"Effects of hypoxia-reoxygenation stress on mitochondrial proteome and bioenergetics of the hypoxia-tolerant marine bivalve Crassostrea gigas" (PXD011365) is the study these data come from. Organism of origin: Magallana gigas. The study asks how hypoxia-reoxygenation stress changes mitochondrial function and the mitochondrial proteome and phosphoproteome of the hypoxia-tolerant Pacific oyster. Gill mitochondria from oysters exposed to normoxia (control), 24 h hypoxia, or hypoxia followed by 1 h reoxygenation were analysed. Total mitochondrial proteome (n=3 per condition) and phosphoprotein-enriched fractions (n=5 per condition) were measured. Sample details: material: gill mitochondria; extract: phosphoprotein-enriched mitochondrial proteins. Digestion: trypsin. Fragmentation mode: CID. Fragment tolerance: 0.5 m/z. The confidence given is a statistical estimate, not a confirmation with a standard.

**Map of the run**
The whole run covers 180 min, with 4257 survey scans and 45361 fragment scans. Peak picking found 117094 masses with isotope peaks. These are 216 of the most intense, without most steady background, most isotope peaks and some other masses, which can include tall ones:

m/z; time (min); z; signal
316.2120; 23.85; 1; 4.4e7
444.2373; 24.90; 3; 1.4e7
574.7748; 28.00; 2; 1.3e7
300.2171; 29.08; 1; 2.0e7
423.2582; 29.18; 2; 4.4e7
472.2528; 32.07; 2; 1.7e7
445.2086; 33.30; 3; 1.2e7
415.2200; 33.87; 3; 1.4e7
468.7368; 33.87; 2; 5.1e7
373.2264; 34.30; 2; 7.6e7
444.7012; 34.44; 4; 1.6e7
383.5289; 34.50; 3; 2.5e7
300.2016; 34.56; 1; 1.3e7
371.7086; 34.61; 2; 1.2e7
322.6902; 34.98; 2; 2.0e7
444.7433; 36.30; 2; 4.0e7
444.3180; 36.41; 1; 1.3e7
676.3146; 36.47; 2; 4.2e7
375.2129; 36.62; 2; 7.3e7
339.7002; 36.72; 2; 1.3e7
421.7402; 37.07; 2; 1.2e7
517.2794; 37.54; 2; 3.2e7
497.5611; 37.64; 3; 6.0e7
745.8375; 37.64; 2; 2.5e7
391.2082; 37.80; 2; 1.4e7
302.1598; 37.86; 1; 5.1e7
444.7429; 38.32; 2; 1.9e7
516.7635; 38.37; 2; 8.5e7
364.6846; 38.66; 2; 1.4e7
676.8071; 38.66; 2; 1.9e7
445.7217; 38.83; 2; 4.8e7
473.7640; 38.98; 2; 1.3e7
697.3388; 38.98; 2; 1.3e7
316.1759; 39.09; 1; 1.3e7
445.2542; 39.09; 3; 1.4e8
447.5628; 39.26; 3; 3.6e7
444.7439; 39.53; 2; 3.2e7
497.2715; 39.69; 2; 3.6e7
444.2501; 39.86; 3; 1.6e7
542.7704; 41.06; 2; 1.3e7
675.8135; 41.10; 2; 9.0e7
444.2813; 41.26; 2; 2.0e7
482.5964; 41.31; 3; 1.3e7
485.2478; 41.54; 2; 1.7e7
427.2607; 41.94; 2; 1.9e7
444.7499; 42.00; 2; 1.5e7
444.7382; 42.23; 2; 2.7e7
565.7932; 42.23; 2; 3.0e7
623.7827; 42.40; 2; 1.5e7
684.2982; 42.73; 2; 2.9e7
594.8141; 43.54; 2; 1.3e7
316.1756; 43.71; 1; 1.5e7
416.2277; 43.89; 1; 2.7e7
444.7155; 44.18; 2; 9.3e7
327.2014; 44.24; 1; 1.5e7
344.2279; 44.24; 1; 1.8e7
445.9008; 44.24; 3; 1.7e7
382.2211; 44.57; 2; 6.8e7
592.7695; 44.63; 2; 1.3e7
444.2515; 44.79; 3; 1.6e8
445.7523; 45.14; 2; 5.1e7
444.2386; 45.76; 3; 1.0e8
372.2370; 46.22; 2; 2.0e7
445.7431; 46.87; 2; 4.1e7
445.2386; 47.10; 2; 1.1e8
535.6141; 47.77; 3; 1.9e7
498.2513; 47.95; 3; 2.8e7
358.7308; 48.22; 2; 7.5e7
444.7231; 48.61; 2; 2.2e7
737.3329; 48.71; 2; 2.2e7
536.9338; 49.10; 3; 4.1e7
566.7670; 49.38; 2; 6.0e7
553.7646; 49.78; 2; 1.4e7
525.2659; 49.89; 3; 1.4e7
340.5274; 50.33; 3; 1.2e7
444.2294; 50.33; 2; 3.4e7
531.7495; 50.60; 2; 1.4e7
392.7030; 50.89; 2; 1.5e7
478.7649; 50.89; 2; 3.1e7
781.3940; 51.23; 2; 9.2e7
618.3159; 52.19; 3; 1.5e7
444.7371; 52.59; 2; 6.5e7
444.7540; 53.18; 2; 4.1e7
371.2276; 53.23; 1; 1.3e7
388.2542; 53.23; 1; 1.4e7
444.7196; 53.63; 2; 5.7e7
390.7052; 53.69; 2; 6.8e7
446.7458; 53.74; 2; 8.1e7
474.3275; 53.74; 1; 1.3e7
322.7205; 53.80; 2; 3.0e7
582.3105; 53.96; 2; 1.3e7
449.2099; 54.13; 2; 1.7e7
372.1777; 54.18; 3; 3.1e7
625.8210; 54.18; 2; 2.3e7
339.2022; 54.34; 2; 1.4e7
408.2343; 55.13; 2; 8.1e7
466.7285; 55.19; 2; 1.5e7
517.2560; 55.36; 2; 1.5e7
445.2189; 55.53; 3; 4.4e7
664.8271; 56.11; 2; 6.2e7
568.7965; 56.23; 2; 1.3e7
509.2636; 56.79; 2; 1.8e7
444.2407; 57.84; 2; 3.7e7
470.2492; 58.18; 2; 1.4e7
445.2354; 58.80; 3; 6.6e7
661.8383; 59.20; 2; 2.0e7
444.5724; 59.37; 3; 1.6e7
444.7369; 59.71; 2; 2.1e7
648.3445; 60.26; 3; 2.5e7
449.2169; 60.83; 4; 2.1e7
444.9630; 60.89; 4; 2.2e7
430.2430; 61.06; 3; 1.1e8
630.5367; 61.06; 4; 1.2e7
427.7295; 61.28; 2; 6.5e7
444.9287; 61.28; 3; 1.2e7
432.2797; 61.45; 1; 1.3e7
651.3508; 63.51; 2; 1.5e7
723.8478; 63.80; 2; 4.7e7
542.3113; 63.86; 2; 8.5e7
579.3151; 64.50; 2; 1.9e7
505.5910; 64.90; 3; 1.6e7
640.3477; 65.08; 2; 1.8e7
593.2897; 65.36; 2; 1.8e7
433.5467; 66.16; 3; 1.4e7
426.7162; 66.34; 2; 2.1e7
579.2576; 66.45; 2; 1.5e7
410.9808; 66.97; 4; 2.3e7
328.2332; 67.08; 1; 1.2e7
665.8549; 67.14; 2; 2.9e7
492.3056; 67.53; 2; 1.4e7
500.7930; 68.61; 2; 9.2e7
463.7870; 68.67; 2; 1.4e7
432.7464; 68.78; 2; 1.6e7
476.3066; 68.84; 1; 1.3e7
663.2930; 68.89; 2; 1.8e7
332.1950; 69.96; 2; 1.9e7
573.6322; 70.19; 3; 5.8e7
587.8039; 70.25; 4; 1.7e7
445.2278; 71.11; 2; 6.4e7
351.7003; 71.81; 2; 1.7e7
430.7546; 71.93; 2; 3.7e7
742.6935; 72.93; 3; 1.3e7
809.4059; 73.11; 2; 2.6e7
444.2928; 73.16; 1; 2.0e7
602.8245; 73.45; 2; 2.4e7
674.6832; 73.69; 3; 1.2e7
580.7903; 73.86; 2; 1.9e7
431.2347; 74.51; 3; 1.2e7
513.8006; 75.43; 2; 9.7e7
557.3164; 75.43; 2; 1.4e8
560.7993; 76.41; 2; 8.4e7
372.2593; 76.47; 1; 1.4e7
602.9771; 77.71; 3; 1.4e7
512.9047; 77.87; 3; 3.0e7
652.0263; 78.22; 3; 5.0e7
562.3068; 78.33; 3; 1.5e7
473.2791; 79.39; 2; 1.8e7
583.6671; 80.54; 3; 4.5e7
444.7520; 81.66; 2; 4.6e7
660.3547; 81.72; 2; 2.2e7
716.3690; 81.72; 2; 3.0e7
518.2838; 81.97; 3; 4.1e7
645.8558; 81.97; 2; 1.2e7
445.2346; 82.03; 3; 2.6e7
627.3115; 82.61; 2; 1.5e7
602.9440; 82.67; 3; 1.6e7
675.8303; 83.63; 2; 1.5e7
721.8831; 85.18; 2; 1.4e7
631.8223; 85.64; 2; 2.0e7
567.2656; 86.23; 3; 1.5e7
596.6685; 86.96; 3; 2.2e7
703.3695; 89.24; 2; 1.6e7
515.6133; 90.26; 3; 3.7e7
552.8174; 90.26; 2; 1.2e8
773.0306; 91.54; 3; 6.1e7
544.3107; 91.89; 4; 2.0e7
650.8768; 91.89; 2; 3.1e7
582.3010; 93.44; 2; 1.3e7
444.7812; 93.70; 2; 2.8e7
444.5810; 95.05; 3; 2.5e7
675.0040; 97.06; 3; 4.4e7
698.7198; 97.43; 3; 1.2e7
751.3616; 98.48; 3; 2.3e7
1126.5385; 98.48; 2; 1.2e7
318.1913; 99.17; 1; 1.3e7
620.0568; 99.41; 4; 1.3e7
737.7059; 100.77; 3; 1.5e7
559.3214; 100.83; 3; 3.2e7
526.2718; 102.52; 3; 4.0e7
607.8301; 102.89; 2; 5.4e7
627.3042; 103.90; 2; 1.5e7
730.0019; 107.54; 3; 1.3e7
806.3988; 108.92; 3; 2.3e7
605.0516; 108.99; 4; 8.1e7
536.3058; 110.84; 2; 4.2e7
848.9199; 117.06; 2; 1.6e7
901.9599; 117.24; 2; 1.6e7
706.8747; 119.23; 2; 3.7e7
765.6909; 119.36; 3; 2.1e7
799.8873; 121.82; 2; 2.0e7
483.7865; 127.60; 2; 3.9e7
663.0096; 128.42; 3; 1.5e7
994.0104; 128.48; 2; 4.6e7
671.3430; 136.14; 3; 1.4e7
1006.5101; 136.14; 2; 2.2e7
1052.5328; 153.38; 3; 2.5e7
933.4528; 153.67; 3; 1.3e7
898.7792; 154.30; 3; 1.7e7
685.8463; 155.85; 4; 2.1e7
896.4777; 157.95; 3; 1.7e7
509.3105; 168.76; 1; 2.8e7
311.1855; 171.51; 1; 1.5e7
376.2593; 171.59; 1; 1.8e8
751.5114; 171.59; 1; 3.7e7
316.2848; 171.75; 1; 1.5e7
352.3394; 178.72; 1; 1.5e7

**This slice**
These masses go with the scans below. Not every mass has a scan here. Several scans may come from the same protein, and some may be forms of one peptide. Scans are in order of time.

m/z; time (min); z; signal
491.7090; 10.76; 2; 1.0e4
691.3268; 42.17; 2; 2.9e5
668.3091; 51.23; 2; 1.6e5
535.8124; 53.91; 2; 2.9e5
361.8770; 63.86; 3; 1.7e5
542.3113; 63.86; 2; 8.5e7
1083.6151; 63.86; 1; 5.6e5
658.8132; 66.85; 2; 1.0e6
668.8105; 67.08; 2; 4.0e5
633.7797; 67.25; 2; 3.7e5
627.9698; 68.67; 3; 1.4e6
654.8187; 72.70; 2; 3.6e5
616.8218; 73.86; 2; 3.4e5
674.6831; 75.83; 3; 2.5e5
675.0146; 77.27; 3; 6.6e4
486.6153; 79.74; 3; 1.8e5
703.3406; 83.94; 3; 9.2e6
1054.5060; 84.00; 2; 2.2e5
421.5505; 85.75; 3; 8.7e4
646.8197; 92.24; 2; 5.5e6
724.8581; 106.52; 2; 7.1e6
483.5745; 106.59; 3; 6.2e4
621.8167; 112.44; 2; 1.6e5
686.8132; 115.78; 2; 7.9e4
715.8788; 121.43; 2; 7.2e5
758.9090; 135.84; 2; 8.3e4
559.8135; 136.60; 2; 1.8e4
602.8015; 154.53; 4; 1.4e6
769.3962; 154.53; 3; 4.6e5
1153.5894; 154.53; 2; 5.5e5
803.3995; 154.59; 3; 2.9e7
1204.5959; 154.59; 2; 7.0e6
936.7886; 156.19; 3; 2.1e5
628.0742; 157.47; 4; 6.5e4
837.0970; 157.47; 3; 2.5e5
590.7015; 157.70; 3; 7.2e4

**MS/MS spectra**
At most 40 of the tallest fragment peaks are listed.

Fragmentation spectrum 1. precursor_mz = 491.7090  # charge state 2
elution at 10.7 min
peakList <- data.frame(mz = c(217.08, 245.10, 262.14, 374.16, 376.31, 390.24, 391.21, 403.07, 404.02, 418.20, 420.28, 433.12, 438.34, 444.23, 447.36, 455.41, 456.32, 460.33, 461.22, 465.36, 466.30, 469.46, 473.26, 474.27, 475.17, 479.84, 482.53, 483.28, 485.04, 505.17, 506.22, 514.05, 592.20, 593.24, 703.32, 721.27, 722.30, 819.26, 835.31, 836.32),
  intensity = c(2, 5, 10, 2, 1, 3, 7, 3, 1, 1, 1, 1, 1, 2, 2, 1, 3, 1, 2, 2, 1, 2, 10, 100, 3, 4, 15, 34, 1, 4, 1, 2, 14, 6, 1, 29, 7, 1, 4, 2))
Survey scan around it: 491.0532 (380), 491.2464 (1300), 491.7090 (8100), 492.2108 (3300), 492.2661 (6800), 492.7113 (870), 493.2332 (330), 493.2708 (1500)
Ranking: {"FNESDNEK": 0.99}
Source protein: ATP synthase subunit alpha (CGI_10024501, K1R6Z7, Magallana gigas)
Peak labels:
m/z 245.10: b2-NH3+
m/z 262.14: b2+
m/z 390.24: y3+
m/z 391.21: b3+
m/z 482.53: precursor-H2O++
m/z 505.17: y4+
m/z 506.22: y4+ iso1
m/z 592.20: y5+
m/z 593.24: b5+
m/z 721.27: y6+
m/z 722.30: y6+ iso1
m/z 835.31: y7+
m/z 836.32: b7+

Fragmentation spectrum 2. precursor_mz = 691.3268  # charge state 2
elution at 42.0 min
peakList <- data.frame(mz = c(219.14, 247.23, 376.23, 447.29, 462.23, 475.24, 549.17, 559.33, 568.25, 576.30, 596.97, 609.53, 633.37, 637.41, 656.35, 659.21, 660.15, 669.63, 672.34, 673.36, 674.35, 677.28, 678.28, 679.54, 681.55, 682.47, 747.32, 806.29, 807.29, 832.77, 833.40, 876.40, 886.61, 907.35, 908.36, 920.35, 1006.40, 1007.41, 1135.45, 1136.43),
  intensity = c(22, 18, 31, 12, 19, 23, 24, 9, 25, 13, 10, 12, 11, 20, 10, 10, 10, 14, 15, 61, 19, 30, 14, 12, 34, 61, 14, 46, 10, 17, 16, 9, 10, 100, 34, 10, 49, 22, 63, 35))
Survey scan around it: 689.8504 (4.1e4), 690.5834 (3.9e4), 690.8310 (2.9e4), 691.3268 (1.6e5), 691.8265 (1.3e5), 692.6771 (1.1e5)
Ranking: {"FVEVTEQSGEEK": 0.99}
Source protein: Tetratricopeptide repeat protein 29 (CGI_10003812, K1QIL7, Magallana gigas)
Peak labels:
m/z 219.14: a2+
m/z 247.23: b2+
m/z 376.23: b3+
m/z 447.29: a4+
m/z 462.23: y4+
m/z 475.24: b4+
m/z 549.17: y5+
m/z 559.33: y10-H2O++ or b5-NH3+
m/z 568.25: y10++
m/z 576.30: b5+
m/z 659.21: y6-H2O+
m/z 677.28: y6+
m/z 678.28: y6+ iso1
m/z 682.47: precursor-H2O++
m/z 806.29: y7+
m/z 807.29: y7+ iso1
m/z 833.40: b7+
m/z 907.35: y8+
m/z 908.36: y8+ iso1
m/z 920.35: b8+
m/z 1006.40: y9+
m/z 1007.41: y9+ iso1
m/z 1135.45: y10+
m/z 1136.43: y10+ iso1

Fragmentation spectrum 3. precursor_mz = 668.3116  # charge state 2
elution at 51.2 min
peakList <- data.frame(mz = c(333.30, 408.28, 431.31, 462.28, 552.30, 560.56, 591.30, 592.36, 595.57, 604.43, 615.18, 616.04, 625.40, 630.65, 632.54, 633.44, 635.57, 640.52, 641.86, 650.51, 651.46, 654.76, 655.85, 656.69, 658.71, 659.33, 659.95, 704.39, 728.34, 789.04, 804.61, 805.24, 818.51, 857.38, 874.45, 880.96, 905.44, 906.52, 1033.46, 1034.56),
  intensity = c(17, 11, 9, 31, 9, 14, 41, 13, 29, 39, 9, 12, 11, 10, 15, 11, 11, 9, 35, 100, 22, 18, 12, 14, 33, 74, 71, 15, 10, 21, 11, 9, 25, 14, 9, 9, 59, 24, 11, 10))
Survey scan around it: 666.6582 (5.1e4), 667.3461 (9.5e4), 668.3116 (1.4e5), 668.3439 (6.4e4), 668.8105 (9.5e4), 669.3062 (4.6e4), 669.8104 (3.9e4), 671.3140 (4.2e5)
Ranking: {"GASSQSNLEETGR": 0.99}
Source protein: ATP synthase subunit alpha (CGI_10024501, K1R6Z7, Magallana gigas)
Peak labels:
m/z 333.30: y3+
m/z 431.31: b5+
m/z 462.28: y4+
m/z 591.30: y5+
m/z 592.36: y5+ iso1
m/z 604.43: y11++
m/z 659.33: precursor-H2O++
m/z 704.39: y6+
m/z 728.34: b8-NH3+
m/z 818.51: y7+
m/z 857.38: b9-NH3+
m/z 874.45: b9+
m/z 905.44: y8+
m/z 906.52: y8+ iso1
m/z 1033.46: y9+

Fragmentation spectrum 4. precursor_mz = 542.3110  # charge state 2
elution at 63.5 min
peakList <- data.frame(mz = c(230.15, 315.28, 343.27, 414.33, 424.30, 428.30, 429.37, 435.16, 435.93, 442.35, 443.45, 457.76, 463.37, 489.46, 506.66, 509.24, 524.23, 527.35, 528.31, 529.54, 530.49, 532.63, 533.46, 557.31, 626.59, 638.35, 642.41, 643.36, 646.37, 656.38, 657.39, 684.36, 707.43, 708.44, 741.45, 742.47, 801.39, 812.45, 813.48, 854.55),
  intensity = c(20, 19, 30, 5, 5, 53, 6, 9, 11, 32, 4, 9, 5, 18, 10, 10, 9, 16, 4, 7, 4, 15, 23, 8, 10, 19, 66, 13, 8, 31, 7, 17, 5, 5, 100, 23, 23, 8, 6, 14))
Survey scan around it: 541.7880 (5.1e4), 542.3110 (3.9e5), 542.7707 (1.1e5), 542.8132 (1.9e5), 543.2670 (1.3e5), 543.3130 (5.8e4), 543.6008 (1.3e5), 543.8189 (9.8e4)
Ranking: {"TGAIVDVPVGR": 0.99}
Source protein: ATP synthase subunit alpha (CGI_10024501, K1R6Z7, Magallana gigas)
Peak labels:
m/z 230.15: b3+
m/z 315.28: a4+
m/z 343.27: b4+
m/z 414.33: a5+
m/z 424.30: b5-H2O+
m/z 428.30: y4+
m/z 429.37: y4+ iso1
m/z 442.35: b5+
m/z 443.45: b5+ iso1
m/z 463.37: y9++
m/z 527.35: y5+
m/z 528.31: y5+ iso1
m/z 533.46: precursor-H2O++
m/z 557.31: b6+
m/z 638.35: b7-H2O+
m/z 642.41: y6+
m/z 643.36: y6+ iso1
m/z 656.38: b7+
m/z 657.39: b7+ iso1
m/z 741.45: y7+
m/z 742.47: y7+ iso1
m/z 854.55: y8+

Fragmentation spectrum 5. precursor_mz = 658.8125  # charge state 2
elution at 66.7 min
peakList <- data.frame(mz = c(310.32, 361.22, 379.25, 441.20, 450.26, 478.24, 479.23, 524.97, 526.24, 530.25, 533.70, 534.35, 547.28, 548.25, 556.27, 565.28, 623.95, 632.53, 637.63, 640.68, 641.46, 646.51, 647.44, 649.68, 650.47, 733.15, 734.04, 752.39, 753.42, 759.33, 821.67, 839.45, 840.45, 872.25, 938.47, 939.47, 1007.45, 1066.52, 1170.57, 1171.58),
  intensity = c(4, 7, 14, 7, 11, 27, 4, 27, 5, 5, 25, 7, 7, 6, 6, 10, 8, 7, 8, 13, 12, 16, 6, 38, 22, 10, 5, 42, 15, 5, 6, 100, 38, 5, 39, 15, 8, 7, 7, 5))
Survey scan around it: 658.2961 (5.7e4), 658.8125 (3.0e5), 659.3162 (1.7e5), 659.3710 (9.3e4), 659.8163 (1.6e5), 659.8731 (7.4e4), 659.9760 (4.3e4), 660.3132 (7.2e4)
Ranking: {"YSQVSPVDMYK": 0.99}
Source protein: fumarate hydratase (CGI_10019072, K1QCF5, Magallana gigas)
Peak labels:
m/z 310.32: y2+
m/z 361.22: b3-H2O+
m/z 379.25: b3+
m/z 441.20: y3+
m/z 450.26: a4+
m/z 478.24: b4+
m/z 479.23: b4+ iso1
m/z 524.97: y9-H2O++
m/z 533.70: y9++
m/z 547.28: b5-H2O+
m/z 556.27: y4+
m/z 565.28: b5+
m/z 649.68: precursor-H2O++
m/z 752.39: y6+
m/z 753.42: y6+ iso1
m/z 839.45: y7+
m/z 840.45: y7+ iso1
m/z 938.47: y8+
m/z 939.47: y8+ iso1
m/z 1007.45: b9+
m/z 1066.52: y9+
m/z 1170.57: b10+
m/z 1171.58: b10+ iso1

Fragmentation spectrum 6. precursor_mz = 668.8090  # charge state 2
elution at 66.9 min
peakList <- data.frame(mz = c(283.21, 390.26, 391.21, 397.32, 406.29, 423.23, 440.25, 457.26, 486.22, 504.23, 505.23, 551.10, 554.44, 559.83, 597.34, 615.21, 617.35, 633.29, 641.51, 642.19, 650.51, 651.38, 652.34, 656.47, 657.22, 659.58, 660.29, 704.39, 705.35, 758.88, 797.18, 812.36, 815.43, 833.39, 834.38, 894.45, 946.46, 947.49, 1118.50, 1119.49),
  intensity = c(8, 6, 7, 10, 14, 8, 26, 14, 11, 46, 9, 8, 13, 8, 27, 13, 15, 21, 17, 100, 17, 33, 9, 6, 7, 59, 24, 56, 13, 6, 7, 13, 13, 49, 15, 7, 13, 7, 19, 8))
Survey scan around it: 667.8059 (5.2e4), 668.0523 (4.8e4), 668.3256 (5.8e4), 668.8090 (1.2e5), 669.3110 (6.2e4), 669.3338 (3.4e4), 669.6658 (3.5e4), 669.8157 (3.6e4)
Ranking: {"SMGDLESINTNR": 0.99}
Source protein: Tetratricopeptide repeat protein 29 (CGI_10003812, K1QIL7, Magallana gigas)
Peak labels:
m/z 390.26: y3+
m/z 391.21: b4+
m/z 486.22: b5-H2O+ or y4-H2O+
m/z 504.23: y4+ or b5+
m/z 559.83: y10++
m/z 615.21: b6-H2O+
m/z 617.35: y5+
m/z 633.29: b6+
m/z 659.58: precursor-H2O++
m/z 704.39: y6+
m/z 705.35: y6+ iso1
m/z 815.43: y7-H2O+ or b8-H2O+
m/z 833.39: y7+
m/z 834.38: y7+ iso1
m/z 946.46: y8+
m/z 1118.50: y10+
m/z 1119.49: y10+ iso1

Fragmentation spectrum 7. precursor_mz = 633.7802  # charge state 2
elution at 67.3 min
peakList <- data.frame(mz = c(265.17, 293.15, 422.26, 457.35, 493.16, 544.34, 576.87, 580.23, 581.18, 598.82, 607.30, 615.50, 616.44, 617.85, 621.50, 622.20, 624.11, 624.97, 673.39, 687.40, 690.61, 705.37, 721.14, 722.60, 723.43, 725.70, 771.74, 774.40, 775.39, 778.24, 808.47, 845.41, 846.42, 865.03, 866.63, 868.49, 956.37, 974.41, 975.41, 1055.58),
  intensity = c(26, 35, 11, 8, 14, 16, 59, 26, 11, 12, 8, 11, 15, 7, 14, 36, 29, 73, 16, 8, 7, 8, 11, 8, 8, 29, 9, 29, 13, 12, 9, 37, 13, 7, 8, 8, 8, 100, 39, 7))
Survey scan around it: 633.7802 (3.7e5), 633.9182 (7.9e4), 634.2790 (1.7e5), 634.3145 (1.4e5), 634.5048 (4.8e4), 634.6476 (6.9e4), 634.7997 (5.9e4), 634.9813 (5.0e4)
Ranking: {"YEEATEYFSK": 0.99}
Source protein: Tetratricopeptide repeat protein 29 (CGI_10003812, K1QIL7, Magallana gigas)
Peak labels:
m/z 265.17: a2+
m/z 293.15: b2+
m/z 422.26: b3+
m/z 493.16: b4+
m/z 544.34: y4+
m/z 624.97: precursor-H2O++
m/z 673.39: y5+
m/z 705.37: b6-H2O+
m/z 774.40: y6+
m/z 775.39: y6+ iso1
m/z 845.41: y7+
m/z 846.42: y7+ iso1
m/z 974.41: y8+
m/z 975.41: y8+ iso1

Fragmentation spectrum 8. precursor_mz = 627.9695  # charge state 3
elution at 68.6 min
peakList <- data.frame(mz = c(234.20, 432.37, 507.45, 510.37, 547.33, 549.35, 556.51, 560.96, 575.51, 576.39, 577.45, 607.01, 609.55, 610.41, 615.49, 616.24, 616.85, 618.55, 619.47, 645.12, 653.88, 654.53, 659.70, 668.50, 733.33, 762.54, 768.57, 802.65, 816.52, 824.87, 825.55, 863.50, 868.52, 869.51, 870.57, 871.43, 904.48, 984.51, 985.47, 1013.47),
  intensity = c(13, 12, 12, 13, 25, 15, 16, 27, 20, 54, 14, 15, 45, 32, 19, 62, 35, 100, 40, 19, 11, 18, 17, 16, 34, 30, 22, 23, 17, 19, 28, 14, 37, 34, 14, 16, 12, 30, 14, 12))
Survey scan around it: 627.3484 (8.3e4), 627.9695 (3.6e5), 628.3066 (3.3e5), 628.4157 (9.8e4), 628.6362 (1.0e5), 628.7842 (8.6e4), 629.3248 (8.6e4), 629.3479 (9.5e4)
Ranking: {"KGQYVWTDGNDAEALSK": 0.99}
Source protein: fumarate hydratase (CGI_10019072, K1QCF5, Magallana gigas)
Peak labels:
m/z 234.20: y2+
m/z 432.37: b7++
m/z 510.37: y10++
m/z 547.33: y5+
m/z 560.96: y11++
m/z 575.51: b10++
m/z 576.39: b5+
m/z 577.45: b5+ iso1
m/z 618.55: y6+
m/z 619.47: y6+ iso1
m/z 653.88: y12++
m/z 668.50: b12++
m/z 733.33: y7+
m/z 762.54: b6+
m/z 768.57: b14++
m/z 824.87: b15++
m/z 863.50: b7+
m/z 868.52: b16++
m/z 904.48: y9+

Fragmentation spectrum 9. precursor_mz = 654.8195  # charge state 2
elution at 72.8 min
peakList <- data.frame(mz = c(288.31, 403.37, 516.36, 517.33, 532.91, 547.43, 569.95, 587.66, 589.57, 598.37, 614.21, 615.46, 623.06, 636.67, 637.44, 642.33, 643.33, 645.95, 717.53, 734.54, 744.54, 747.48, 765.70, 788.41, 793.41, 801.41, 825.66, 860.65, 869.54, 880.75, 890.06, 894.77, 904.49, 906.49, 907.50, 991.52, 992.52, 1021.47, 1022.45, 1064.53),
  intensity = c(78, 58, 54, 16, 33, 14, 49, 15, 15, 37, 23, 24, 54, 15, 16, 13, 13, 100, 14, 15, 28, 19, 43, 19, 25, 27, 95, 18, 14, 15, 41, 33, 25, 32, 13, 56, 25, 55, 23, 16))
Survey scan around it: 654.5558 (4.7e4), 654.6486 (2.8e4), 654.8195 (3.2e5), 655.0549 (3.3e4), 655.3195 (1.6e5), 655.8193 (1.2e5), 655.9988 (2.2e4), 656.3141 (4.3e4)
Ranking: {"LGM(ox)SC(cam)EVIDLR": 0.99}
Source protein: a variant or close relative of 2-oxoisovalerate dehydrogenase subunit beta, mitochondrial (CGI_10011089, K1QL54, Magallana gigas)
Peak labels:
m/z 288.31: y2+
m/z 403.37: y3+
m/z 516.36: y4+
m/z 517.33: y4+ iso1
m/z 569.95: y9++
m/z 598.37: y10++
m/z 615.46: y5+
m/z 645.95: precursor-H2O++
m/z 744.54: y6+
m/z 793.41: b7+
m/z 904.49: y7+
m/z 906.49: b8+
m/z 907.50: b8+ iso1
m/z 991.52: y8+
m/z 992.52: y8+ iso1
m/z 1021.47: b9+
m/z 1022.45: b9+ iso1

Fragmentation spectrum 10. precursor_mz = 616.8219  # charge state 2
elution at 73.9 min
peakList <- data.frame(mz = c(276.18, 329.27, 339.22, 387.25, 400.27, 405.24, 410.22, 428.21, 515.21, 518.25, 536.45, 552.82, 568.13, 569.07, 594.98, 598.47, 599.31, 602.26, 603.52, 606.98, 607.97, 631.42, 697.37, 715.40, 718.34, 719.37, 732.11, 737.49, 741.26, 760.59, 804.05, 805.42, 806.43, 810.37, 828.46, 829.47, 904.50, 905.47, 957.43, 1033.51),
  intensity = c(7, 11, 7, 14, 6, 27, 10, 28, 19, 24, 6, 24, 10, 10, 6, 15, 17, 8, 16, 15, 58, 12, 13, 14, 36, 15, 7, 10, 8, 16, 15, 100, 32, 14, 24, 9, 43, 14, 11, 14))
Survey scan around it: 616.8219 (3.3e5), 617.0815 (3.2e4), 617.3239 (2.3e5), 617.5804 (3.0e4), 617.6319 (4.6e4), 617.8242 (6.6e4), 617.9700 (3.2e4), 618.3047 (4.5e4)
Ranking: {"GAAEVSSILEEK": 0.99}
Source protein: ATP synthase subunit alpha (CGI_10024501, K1R6Z7, Magallana gigas)
Peak labels:
m/z 276.18: y2+
m/z 329.27: b4+
m/z 387.25: y3-H2O+
m/z 400.27: a5+
m/z 405.24: y3+
m/z 410.22: b5-H2O+
m/z 428.21: b5+
m/z 515.21: b6+
m/z 518.25: y4+
m/z 552.82: y10++
m/z 602.26: b7+
m/z 607.97: precursor-H2O++
m/z 631.42: y5+
m/z 697.37: b8-H2O+
m/z 715.40: b8+
m/z 718.34: y6+
m/z 719.37: y6+ iso1
m/z 805.42: y7+
m/z 806.43: y7+ iso1
m/z 810.37: b9-H2O+
m/z 828.46: b9+
m/z 829.47: b9+ iso1
m/z 904.50: y8+
m/z 905.47: y8+ iso1
m/z 957.43: b10+
m/z 1033.51: y9+

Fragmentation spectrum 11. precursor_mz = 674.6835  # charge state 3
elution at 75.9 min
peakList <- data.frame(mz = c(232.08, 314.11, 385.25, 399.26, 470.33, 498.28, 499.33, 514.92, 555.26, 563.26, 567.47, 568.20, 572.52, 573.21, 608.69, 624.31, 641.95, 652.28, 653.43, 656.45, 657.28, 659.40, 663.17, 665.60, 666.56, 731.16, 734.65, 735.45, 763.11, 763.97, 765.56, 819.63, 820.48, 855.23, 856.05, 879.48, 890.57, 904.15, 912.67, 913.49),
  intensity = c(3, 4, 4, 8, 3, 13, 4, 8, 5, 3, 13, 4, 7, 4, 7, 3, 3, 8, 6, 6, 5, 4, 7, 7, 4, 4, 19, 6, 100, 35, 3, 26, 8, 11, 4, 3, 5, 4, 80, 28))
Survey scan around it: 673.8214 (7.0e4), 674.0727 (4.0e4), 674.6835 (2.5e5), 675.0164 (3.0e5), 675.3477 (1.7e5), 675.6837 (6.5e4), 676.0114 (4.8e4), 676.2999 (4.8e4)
Ranking: {"VVDALGNPIDGRGPVNTDGR": 0.90}
Source protein: ATP synthase subunit alpha (CGI_10024501, K1R6Z7, Magallana gigas)
Peak labels:
m/z 232.08: y2+
m/z 314.11: b3+
m/z 385.25: b4+
m/z 498.28: b5+
m/z 499.33: b5+ iso1
m/z 514.92: y10++
m/z 555.26: b6+
m/z 572.52: y11++
m/z 652.28: b7-NH3+
m/z 731.16: b15++
m/z 734.65: y14++
m/z 763.11: y15++
m/z 819.63: y16++
m/z 855.23: y17++
m/z 879.48: b9+
m/z 912.67: y18++

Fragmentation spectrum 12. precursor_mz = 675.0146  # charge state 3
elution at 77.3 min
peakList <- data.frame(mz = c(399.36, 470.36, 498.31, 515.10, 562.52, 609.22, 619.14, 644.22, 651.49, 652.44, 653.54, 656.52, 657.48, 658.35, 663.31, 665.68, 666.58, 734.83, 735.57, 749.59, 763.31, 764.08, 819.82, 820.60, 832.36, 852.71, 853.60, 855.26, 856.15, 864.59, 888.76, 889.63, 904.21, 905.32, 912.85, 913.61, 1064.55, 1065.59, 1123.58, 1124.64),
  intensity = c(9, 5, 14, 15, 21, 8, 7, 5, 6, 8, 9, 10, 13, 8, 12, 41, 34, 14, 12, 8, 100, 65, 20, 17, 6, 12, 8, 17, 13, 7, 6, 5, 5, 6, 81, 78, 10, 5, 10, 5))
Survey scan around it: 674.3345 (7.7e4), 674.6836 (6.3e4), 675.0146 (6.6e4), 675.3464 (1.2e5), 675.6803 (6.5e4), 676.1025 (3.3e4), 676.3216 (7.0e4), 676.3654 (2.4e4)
Relative to scan 11, this peptide measures about 0.99 Da heavier. Shared peaks include that scan's y10++, y14++, y15++, y16++, y17++ and y18++.
Ranking: {"VVDALGN(deam)PIDGRGPVNTDGR": 0.55, "VVDALGNPIDGRGPVN(deam)TDGR": 0.15}
Source protein: ATP synthase subunit alpha (CGI_10024501, K1R6Z7, Magallana gigas), if the peptide is right
Peak labels (best match):
m/z 470.36: a5+
m/z 498.31: b5+ or b10++
m/z 515.10: y10++
m/z 609.22: y18+++
m/z 644.22: y6-NH3+
m/z 652.44: b7-H2O+
m/z 734.83: y14++
m/z 763.31: y15++
m/z 819.82: y16++
m/z 855.26: y17++
m/z 912.85: y18++

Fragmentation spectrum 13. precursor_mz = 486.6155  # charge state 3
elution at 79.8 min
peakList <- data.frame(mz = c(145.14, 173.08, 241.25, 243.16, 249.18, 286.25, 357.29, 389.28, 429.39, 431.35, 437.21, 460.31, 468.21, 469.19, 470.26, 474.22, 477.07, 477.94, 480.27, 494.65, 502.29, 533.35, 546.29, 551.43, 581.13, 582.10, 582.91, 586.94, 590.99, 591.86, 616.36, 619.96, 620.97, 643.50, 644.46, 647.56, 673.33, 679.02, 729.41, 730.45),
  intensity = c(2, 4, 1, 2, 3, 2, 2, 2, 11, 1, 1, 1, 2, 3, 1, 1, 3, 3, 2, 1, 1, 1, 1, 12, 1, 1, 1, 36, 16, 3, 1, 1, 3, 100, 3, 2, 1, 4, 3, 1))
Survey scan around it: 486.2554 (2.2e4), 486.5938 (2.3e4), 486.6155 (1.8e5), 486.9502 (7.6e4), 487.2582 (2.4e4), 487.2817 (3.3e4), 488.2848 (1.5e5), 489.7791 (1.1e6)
Ranking: {"TAIAIDTIIN(deam)QKR": 0.90, "TAIAIDTIINQ(deam)KR": 0.05}
Source protein: ATP synthase subunit alpha (CGI_10024501, K1R6Z7, Magallana gigas)
Peak labels (best match):
m/z 173.08: b2+
m/z 429.39: y11+++
m/z 551.43: y9++
m/z 586.94: y10++
m/z 643.50: y11++
m/z 679.02: y12++

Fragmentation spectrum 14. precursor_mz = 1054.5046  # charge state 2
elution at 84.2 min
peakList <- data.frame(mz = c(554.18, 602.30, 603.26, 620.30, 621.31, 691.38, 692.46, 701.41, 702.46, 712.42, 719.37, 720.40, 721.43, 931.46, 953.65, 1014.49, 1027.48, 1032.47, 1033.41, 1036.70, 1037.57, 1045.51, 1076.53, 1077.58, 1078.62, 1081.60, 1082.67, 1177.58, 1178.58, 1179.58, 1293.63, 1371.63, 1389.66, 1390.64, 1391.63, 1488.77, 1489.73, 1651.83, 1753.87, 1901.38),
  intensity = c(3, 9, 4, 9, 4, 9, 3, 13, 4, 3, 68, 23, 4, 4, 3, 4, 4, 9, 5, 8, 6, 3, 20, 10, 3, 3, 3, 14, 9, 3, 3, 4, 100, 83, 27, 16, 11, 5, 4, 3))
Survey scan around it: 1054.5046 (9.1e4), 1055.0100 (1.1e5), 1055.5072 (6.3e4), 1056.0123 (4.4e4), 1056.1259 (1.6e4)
Ranking: {"AHFTYVPDTPPAVYGDTTR": 0.90}
Source protein: 2-oxoisovalerate dehydrogenase subunit beta, mitochondrial (CGI_10011089, K1QL54, Magallana gigas)
Peak labels:
m/z 602.30: b5-H2O+
m/z 620.30: b5+
m/z 621.31: b5+ iso1
m/z 691.38: a6+
m/z 701.41: b6-H2O+
m/z 702.46: b6-H2O+ iso1
m/z 712.42: y6+
m/z 719.37: b6+
m/z 720.40: b6+ iso1
m/z 931.46: b8+
m/z 1014.49: b9-H2O+
m/z 1032.47: b9+
m/z 1033.41: b9+ iso1
m/z 1045.51: precursor-H2O++
m/z 1076.53: y10+
m/z 1077.58: y10+ iso1
m/z 1177.58: y11+
m/z 1178.58: y11+ iso1
m/z 1371.63: y13-H2O+
m/z 1389.66: y13+
m/z 1390.64: y13+ iso1
m/z 1488.77: y14+
m/z 1489.73: y14+ iso1
m/z 1651.83: y15+

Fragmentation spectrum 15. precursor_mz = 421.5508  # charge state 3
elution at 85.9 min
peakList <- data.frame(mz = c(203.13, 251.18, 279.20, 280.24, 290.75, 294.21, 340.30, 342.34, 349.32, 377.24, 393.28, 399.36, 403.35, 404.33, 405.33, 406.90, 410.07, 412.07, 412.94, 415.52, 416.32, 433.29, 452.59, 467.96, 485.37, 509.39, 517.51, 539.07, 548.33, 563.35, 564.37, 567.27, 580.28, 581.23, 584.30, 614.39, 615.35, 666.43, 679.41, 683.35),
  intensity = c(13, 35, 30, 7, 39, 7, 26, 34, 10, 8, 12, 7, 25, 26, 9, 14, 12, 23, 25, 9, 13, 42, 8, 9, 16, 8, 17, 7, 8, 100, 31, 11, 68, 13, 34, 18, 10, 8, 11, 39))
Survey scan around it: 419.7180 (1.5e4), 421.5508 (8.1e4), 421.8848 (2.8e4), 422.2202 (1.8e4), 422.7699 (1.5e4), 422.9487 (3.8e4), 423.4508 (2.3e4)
Ranking: {"DNVGVVVFGNDK": 0.99}
Source protein: ATP synthase subunit alpha (CGI_10024501, K1R6Z7, Magallana gigas)
Peak labels:
m/z 290.75: y5++
m/z 340.30: y6++
m/z 342.34: b7++
m/z 406.90: b8-H2O++
m/z 433.29: y4+
m/z 467.96: y9++
m/z 485.37: b5+
m/z 517.51: y10++
m/z 580.28: y5+
m/z 581.23: y5+ iso1
m/z 584.30: b6+
m/z 679.41: y6+
m/z 683.35: b7+

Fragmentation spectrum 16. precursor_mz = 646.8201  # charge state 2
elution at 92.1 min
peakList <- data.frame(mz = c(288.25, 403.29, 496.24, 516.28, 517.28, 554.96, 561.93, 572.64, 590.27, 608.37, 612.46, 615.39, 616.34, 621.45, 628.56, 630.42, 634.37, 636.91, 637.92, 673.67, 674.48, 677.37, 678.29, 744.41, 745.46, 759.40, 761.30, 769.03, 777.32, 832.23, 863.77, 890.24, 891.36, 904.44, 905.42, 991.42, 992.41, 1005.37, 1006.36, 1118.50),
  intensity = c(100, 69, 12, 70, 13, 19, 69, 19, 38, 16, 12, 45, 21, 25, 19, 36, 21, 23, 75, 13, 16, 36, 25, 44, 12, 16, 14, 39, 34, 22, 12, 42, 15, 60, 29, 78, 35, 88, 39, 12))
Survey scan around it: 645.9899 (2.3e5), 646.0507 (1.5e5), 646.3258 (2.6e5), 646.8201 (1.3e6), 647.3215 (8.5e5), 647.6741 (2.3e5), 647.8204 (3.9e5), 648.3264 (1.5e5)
Compared with scan 9, the neutral mass is about 16.00 Da lighter. The peaks in common include that scan's y2+, y3+, y4+, y5+, y6+, y7+ and y8+. Shifted by that mass, divided by the ion's charge: scan 9's b7+ to 777.32, b9+ to 1005.37, y9++ to 561.93, y10++ to 590.27.
Ranking: {"LGMSC(cam)EVIDLR": 0.99}
Source protein: a variant or close relative of 2-oxoisovalerate dehydrogenase subunit beta, mitochondrial (CGI_10011089, K1QL54, Magallana gigas)
Peak labels:
m/z 288.25: y2+
m/z 403.29: y3+
m/z 496.24: y8++
m/z 516.28: y4+
m/z 517.28: y4+ iso1
m/z 561.93: y9++
m/z 590.27: y10++
m/z 615.39: y5+
m/z 616.34: y5+ iso1
m/z 637.92: precursor-H2O++
m/z 678.29: b6+
m/z 744.41: y6+
m/z 745.46: y6+ iso1
m/z 759.40: b7-H2O+
m/z 777.32: b7+
m/z 904.44: y7+
m/z 905.42: y7+ iso1
m/z 991.42: y8+
m/z 992.41: y8+ iso1
m/z 1005.37: b9+
m/z 1006.36: b9+ iso1
m/z 1118.50: b10+

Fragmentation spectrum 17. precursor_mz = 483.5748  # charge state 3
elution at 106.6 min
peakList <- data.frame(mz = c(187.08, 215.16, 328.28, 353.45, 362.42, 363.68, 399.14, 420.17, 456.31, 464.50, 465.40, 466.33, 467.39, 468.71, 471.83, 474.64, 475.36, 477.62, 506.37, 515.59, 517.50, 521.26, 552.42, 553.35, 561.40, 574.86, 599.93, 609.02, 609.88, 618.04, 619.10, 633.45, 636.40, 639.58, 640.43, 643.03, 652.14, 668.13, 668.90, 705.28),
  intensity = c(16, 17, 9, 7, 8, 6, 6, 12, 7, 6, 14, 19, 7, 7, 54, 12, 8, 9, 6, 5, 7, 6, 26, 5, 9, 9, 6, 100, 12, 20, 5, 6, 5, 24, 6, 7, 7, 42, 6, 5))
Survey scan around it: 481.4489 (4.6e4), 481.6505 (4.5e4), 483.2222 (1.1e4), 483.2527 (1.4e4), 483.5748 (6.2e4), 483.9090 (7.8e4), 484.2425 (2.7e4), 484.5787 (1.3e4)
Ranking: {"TILPWDSDTIC(cam)K": 0.99}
Source protein: 2-oxoisovalerate dehydrogenase subunit beta, mitochondrial (CGI_10011089, K1QL54, Magallana gigas)
Peak labels:
m/z 187.08: a2+
m/z 215.16: b2+
m/z 328.28: b3+
m/z 362.42: y6++
m/z 363.68: b6++
m/z 420.17: y3+
m/z 477.62: precursor-H2O+++
m/z 521.26: y4+
m/z 552.42: y9-H2O++
m/z 561.40: y9++
m/z 609.02: y10-H2O++
m/z 618.04: y10++
m/z 636.40: y5+

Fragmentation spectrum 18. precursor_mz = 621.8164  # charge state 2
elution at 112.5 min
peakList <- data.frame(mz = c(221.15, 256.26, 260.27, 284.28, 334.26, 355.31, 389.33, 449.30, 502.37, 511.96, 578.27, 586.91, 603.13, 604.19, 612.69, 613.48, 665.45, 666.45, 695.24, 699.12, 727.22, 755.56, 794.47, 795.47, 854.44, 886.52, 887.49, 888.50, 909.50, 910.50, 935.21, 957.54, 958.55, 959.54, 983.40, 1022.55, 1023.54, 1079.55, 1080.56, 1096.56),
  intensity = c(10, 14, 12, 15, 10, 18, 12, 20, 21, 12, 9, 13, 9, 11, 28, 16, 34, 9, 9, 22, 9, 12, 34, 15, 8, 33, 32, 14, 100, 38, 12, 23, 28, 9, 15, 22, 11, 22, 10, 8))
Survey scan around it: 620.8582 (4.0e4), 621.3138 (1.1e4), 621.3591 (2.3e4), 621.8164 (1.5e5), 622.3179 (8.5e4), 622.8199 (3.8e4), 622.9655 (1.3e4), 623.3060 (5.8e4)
Ranking: {"YGIDEYLEIK": 0.99}
Source protein: Succinate-semialdehyde dehydrogenase, mitochondrial (CGI_10008392, K1PV02, Magallana gigas)
Peak labels:
m/z 221.15: b2+
m/z 260.27: y2+
m/z 334.26: b3+
m/z 389.33: y3+
m/z 449.30: b4+
m/z 502.37: y4+
m/z 511.96: y8++
m/z 578.27: b5+
m/z 612.69: precursor-H2O++
m/z 665.45: y5+
m/z 666.45: y5+ iso1
m/z 794.47: y6+
m/z 795.47: y6+ iso1
m/z 854.44: b7+
m/z 909.50: y7+
m/z 910.50: y7+ iso1
m/z 983.40: b8+
m/z 1022.55: y8+
m/z 1023.54: y8+ iso1
m/z 1079.55: y9+
m/z 1080.56: y9+ iso1
m/z 1096.56: b9+

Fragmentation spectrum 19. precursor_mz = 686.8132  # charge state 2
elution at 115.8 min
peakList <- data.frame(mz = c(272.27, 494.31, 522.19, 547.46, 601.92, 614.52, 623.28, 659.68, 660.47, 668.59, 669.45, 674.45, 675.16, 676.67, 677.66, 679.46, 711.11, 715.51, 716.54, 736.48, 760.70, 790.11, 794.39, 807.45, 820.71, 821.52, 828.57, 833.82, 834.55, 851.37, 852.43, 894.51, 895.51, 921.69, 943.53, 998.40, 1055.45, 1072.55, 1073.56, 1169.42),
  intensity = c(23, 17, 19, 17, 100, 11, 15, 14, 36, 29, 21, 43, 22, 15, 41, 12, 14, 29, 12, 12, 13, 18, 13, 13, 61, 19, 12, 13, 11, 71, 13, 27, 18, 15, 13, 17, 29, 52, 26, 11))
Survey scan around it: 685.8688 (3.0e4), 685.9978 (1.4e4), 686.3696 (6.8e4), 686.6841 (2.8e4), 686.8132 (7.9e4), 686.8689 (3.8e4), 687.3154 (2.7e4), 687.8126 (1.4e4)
Ranking: {"GIFGFGDSDC(cam)IGK": 0.99}
Source protein: Tryptophan--tRNA ligase, cytoplasmic (A0A8W8HVC0, Magallana gigas)
Peak labels:
m/z 494.31: a5+
m/z 522.19: b5+
m/z 601.92: y11++
m/z 677.66: precursor-H2O++
m/z 679.46: y6+
m/z 794.39: y7+
m/z 851.37: y8+
m/z 852.43: y8+ iso1
m/z 998.40: y9+
m/z 1055.45: y10+
m/z 1169.42: b11+

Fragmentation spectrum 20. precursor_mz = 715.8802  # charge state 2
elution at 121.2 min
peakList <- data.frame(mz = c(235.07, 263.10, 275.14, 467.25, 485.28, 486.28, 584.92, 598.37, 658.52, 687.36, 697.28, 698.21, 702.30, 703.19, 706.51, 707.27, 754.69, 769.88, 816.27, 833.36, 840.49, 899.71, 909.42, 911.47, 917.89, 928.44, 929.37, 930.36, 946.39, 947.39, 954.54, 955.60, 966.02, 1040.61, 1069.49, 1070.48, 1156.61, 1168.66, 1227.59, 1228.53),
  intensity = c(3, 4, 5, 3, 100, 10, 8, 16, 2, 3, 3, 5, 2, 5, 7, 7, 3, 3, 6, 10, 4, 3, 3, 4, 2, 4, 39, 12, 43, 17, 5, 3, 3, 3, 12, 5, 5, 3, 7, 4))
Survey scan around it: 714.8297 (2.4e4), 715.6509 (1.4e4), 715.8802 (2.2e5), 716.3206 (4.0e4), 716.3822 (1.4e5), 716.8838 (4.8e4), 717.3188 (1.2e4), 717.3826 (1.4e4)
Ranking: {"DFVDNELIPIAGK": 0.99}
Source protein: Short-chain specific acyl-CoA dehydrogenase, mitochondrial (CGI_10025345, K1QSA2, Magallana gigas)
Peak labels:
m/z 235.07: a2+
m/z 263.10: b2+
m/z 275.14: y3+
m/z 467.25: y5-H2O+
m/z 485.28: y5+
m/z 486.28: y5+ iso1
m/z 584.92: y11++
m/z 598.37: y6+
m/z 658.52: y12++
m/z 702.30: b6-H2O+
m/z 703.19: b6-NH3+
m/z 816.27: b7-NH3+
m/z 833.36: b7+
m/z 840.49: y8+
m/z 928.44: b8-H2O+
m/z 929.37: b8-NH3+
m/z 930.36: b8-NH3+ iso1
m/z 946.39: b8+
m/z 947.39: b8+ iso1
m/z 954.54: y9+
m/z 955.60: y9+ iso1
m/z 1069.49: y10+
m/z 1070.48: y10+ iso1
m/z 1156.61: b10+
m/z 1168.66: y11+
m/z 1227.59: b11+
m/z 1228.53: b11+ iso1

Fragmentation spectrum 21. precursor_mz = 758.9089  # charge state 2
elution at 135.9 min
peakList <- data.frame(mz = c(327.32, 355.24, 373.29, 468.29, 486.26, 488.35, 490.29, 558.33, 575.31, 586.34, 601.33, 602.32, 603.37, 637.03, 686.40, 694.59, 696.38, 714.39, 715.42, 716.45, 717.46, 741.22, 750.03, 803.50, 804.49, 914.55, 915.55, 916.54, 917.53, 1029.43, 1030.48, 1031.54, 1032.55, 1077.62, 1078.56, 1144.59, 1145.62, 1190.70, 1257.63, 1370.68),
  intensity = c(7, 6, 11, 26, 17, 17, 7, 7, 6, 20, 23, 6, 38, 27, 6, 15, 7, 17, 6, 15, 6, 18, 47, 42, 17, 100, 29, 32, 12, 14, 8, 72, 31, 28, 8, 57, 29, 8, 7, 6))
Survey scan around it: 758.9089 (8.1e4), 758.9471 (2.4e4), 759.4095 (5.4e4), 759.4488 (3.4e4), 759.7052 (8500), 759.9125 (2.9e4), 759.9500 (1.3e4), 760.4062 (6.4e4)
Ranking: {"(ac)-SDKLDLSLDDIIK": 0.99}
Source protein: THO complex subunit 4-A (CGI_10025768, K1QKQ8, Magallana gigas)
Peak labels:
m/z 355.24: b3-H2O+
m/z 373.29: y3+ or b3+
m/z 468.29: b4-H2O+
m/z 486.26: b4+
m/z 488.35: y4+
m/z 586.34: y5-NH3+
m/z 601.33: b5+
m/z 602.32: b5+ iso1
m/z 603.37: y5+
m/z 637.03: y11++
m/z 686.40: a6+
m/z 694.59: y12++
m/z 696.38: b6-H2O+
m/z 714.39: b6+
m/z 715.42: b6+ iso1
m/z 716.45: y6+
m/z 717.46: y6+ iso1
m/z 750.03: precursor-H2O++
m/z 803.50: y7+
m/z 804.49: y7+ iso1
m/z 914.55: b8+
m/z 915.55: b8+ iso1
m/z 916.54: y8+
m/z 917.53: y8+ iso1
m/z 1029.43: b9+
m/z 1030.48: b9+ iso1
m/z 1031.54: y9+
m/z 1032.55: y9+ iso1
m/z 1144.59: y10+ or b10+
m/z 1257.63: b11+

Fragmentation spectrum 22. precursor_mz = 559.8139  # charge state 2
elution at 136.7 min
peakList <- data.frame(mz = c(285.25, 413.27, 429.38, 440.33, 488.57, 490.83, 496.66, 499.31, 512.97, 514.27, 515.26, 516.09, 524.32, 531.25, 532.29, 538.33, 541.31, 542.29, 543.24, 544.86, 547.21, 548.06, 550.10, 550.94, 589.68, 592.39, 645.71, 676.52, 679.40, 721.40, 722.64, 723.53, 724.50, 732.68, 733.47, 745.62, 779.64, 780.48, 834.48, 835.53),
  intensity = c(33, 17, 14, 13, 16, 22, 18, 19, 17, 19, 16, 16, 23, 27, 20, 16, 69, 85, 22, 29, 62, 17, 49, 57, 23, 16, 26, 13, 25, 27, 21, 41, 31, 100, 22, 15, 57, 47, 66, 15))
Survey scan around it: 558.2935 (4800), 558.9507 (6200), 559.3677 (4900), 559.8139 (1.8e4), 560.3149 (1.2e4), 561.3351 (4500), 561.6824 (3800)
Ranking: no reliable match

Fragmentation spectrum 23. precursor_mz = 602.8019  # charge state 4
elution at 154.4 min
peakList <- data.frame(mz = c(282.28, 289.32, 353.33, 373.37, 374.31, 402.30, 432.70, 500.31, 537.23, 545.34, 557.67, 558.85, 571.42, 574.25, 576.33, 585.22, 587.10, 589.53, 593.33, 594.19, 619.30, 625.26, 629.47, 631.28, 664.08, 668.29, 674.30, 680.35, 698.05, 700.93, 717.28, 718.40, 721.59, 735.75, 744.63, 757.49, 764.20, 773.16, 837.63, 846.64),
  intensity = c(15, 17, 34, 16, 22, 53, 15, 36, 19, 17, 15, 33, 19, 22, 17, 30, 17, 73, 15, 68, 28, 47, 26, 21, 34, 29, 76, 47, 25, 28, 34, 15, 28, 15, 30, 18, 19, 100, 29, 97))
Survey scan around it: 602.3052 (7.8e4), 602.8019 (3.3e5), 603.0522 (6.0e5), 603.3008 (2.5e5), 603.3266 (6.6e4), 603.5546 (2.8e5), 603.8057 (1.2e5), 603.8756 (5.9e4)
Ranking: {"EVAAFAQFGSDLDQATQNLLNR": 0.90}
Source protein: ATP synthase subunit alpha (CGI_10024501, K1R6Z7, Magallana gigas)
Peak labels:
m/z 282.28: b3-H2O+
m/z 289.32: y2+
m/z 402.30: y3+
m/z 500.31: b5-H2O+
m/z 571.42: b6-H2O+
m/z 587.10: y10++
m/z 589.53: b6+
m/z 629.47: y5+
m/z 700.93: y12++
m/z 717.28: b7+
m/z 718.40: b7+ iso1
m/z 744.63: y13++
m/z 757.49: y6+
m/z 773.16: y14++
m/z 846.64: y15++

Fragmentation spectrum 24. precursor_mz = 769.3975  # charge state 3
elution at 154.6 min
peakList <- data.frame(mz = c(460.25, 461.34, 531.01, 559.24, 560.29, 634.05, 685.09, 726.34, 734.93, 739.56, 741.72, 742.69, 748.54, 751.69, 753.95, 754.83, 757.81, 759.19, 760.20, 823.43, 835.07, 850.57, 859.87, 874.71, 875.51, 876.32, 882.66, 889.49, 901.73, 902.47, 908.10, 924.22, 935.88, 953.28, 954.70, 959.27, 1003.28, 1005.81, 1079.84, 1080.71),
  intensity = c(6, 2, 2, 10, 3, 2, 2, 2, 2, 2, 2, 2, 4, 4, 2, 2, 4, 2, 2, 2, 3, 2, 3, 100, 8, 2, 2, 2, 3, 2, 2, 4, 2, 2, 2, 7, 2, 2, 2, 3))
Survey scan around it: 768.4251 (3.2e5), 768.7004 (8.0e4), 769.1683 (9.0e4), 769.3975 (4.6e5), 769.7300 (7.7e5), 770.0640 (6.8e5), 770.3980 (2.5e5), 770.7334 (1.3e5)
Ranking: {"(pyro)-QGQYVPMAIEEQVTVIYAGVK": 0.90}
Source protein: ATP synthase subunit alpha (CGI_10024501, K1R6Z7, Magallana gigas)
Peak labels:
m/z 460.25: b4+
m/z 461.34: b4+ iso1
m/z 559.24: b5+
m/z 560.29: b5+ iso1
m/z 874.71: y16++
m/z 924.22: y17++
m/z 1080.71: b20++

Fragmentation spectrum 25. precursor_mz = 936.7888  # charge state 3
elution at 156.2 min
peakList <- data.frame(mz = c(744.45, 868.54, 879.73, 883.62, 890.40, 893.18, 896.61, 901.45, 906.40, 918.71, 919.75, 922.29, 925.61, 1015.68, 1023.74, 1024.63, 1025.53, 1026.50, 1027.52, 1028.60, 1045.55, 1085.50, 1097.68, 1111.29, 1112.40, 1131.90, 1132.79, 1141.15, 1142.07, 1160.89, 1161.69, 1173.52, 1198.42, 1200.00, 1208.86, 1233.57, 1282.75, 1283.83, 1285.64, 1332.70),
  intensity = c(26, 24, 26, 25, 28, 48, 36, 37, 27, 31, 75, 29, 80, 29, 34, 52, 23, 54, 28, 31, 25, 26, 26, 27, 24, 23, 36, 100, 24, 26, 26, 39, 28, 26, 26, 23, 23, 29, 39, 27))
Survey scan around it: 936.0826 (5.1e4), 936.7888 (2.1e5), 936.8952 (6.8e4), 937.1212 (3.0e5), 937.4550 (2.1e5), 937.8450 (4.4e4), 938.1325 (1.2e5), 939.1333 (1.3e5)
Ranking: {"EIEVDSAPSVLEILDTAGTEQFASMR": 0.90}
Source protein: small monomeric GTPase (A0A8W8ISZ4, Magallana gigas)
Peak labels:
m/z 744.45: b7+
m/z 868.54: y7+
m/z 1026.50: y9+
m/z 1097.68: y10+
m/z 1173.52: b22++
m/z 1198.42: y11+
m/z 1208.86: b23++
m/z 1283.83: y24++

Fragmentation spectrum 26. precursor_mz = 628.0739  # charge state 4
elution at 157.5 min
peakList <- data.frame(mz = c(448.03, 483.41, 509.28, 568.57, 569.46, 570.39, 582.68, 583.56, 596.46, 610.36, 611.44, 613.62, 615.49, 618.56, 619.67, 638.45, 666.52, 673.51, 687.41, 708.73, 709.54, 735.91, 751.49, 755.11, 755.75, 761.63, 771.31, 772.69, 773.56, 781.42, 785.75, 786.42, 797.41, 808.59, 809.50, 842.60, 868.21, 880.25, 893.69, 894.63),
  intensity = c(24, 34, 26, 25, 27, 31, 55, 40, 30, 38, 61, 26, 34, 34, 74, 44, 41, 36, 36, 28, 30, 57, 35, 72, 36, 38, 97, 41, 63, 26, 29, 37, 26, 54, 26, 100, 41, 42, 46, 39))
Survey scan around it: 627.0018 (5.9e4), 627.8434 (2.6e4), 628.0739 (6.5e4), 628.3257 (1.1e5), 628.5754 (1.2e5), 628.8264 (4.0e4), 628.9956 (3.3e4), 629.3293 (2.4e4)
Ranking: {"IGIAGQALGIAQASFEC(cam)AIEYAQK": 0.90}
Source protein: Short-chain specific acyl-CoA dehydrogenase, mitochondrial (CGI_10025345, K1QSA2, Magallana gigas)
Peak labels:
m/z 448.03: b10++
m/z 509.28: y4+
m/z 611.44: b7+
m/z 638.45: y5+
m/z 708.73: y12++
m/z 751.49: y6+
m/z 781.42: b9+
m/z 808.59: y14++
m/z 880.25: b18++
m/z 893.69: y16++

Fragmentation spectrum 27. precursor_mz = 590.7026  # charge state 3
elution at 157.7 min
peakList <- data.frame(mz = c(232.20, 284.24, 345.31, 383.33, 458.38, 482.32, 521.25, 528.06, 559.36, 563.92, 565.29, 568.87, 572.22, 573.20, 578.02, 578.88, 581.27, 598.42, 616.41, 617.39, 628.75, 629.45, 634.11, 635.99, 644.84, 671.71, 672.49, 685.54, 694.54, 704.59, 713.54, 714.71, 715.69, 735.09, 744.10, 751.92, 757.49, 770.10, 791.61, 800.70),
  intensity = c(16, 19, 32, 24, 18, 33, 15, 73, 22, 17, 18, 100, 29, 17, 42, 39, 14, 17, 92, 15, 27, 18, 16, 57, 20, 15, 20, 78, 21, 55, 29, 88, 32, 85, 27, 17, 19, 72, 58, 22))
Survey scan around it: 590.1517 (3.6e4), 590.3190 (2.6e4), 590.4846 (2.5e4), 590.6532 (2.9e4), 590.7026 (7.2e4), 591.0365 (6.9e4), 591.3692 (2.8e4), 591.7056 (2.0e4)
Ranking: {"VAIVVTPFLTLGTILGR": 0.99}
Source protein: Essential MCU regulator, mitochondrial (A0A8W8KPV1, Magallana gigas)
Peak labels:
m/z 232.20: y2+
m/z 284.24: b3+
m/z 345.31: y3+
m/z 383.33: b4+
m/z 458.38: y4+
m/z 482.32: b5+
m/z 521.25: b10++
m/z 559.36: y5+
m/z 568.87: b11-H2O++
m/z 578.02: b11++
m/z 598.42: y6-H2O+
m/z 616.41: y6+
m/z 617.39: y6+ iso1
m/z 644.84: y12++
m/z 694.54: y13++
m/z 704.59: b14-H2O++
m/z 713.54: b14++
m/z 744.10: y14++
m/z 770.10: b15++
m/z 800.70: y15++

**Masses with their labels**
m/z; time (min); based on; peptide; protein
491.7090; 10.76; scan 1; FNESDNEK; ATP synthase subunit alpha (K1R6Z7)
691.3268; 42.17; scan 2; FVEVTEQSGEEK; Tetratricopeptide repeat protein 29 (K1QIL7)
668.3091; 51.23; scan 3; GASSQSNLEETGR; ATP synthase subunit alpha (K1R6Z7)
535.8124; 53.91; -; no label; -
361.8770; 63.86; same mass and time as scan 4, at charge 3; TGAIVDVPVGR; ATP synthase subunit alpha (K1R6Z7)
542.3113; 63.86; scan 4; TGAIVDVPVGR; ATP synthase subunit alpha (K1R6Z7)
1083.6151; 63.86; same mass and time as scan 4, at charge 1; TGAIVDVPVGR; ATP synthase subunit alpha (K1R6Z7)
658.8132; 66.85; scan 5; YSQVSPVDMYK; fumarate hydratase (K1QCF5)
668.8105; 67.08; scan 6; SMGDLESINTNR; Tetratricopeptide repeat protein 29 (K1QIL7)
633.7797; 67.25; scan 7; YEEATEYFSK; Tetratricopeptide repeat protein 29 (K1QIL7)
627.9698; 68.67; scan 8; KGQYVWTDGNDAEALSK; fumarate hydratase (K1QCF5)
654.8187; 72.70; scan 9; LGM(ox)SC(cam)EVIDLR; a variant or close relative of 2-oxoisovalerate dehydrogenase subunit beta, mitochondrial (K1QL54)
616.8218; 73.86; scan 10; GAAEVSSILEEK; ATP synthase subunit alpha (K1R6Z7)
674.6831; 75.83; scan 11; VVDALGNPIDGRGPVNTDGR; ATP synthase subunit alpha (K1R6Z7)
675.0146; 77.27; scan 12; VVDALGN(deam)PIDGRGPVNTDGR (uncertain); ATP synthase subunit alpha (K1R6Z7), if the peptide is right
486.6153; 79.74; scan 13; TAIAIDTIIN(deam)QKR (site uncertain); ATP synthase subunit alpha (K1R6Z7)
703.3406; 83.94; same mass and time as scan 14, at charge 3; AHFTYVPDTPPAVYGDTTR; 2-oxoisovalerate dehydrogenase subunit beta, mitochondrial (K1QL54)
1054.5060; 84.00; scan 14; AHFTYVPDTPPAVYGDTTR; 2-oxoisovalerate dehydrogenase subunit beta, mitochondrial (K1QL54)
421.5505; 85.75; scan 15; DNVGVVVFGNDK; ATP synthase subunit alpha (K1R6Z7)
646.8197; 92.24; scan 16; LGMSC(cam)EVIDLR; a variant or close relative of 2-oxoisovalerate dehydrogenase subunit beta, mitochondrial (K1QL54)
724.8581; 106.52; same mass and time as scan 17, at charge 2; TILPWDSDTIC(cam)K; 2-oxoisovalerate dehydrogenase subunit beta, mitochondrial (K1QL54)
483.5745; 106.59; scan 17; TILPWDSDTIC(cam)K; 2-oxoisovalerate dehydrogenase subunit beta, mitochondrial (K1QL54)
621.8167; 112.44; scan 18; YGIDEYLEIK; Succinate-semialdehyde dehydrogenase, mitochondrial (K1PV02)
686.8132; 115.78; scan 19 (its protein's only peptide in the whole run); GIFGFGDSDC(cam)IGK; Tryptophan--tRNA ligase, cytoplasmic (A0A8W8HVC0) (rests on one peptide)
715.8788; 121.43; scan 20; DFVDNELIPIAGK; Short-chain specific acyl-CoA dehydrogenase, mitochondrial (K1QSA2)
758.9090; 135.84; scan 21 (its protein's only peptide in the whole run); (ac)-SDKLDLSLDDIIK; THO complex subunit 4-A (K1QKQ8) (rests on one peptide)
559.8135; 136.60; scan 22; no label; -
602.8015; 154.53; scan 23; EVAAFAQFGSDLDQATQNLLNR; ATP synthase subunit alpha (K1R6Z7)
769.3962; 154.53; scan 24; (pyro)-QGQYVPMAIEEQVTVIYAGVK; ATP synthase subunit alpha (K1R6Z7)
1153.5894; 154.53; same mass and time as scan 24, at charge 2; (pyro)-QGQYVPMAIEEQVTVIYAGVK; ATP synthase subunit alpha (K1R6Z7)
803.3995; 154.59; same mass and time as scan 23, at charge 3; EVAAFAQFGSDLDQATQNLLNR; ATP synthase subunit alpha (K1R6Z7)
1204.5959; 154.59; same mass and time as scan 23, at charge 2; EVAAFAQFGSDLDQATQNLLNR; ATP synthase subunit alpha (K1R6Z7)
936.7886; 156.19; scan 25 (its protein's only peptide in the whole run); EIEVDSAPSVLEILDTAGTEQFASMR; small monomeric GTPase (A0A8W8ISZ4) (rests on one peptide)
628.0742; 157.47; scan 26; IGIAGQALGIAQASFEC(cam)AIEYAQK; Short-chain specific acyl-CoA dehydrogenase, mitochondrial (K1QSA2)
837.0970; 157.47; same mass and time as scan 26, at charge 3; IGIAGQALGIAQASFEC(cam)AIEYAQK; Short-chain specific acyl-CoA dehydrogenase, mitochondrial (K1QSA2)
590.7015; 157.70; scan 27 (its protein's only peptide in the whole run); VAIVVTPFLTLGTILGR; Essential MCU regulator, mitochondrial (A0A8W8KPV1) (rests on one peptide)

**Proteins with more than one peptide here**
- Scans 1, 3, 4, 10, 11, 13, 15, 23 and 24: 9 peptides of ATP synthase subunit alpha (CGI_10024501, K1R6Z7, Magallana gigas). These scans cover residues 47-58, 61-73, 113-124, 135-145, 151-170, 220-240, 443-464 and 474-494 of its 553 residues. Scan 12 may belong here too.
- Scans 2, 6 and 7: 3 peptides of Tetratricopeptide repeat protein 29 (CGI_10003812, K1QIL7, Magallana gigas). These scans cover residues 346-357, 376-385 and 392-403 of its 483 residues.
- Scans 5 and 8: 2 peptides of fumarate hydratase (CGI_10019072, K1QCF5, Magallana gigas). These scans cover residues 144-160 and 173-183 of its 568 residues.
- Scans 9, 14, 16 and 17: 3 peptides of 2-oxoisovalerate dehydrogenase subunit beta, mitochondrial (CGI_10011089, K1QL54, Magallana gigas) or of its close relatives.
- Scans 20 and 26: 2 peptides of Short-chain specific acyl-CoA dehydrogenase, mitochondrial (CGI_10025345, K1QSA2, Magallana gigas). These scans cover residues 65-77 and 299-322 of its 439 residues.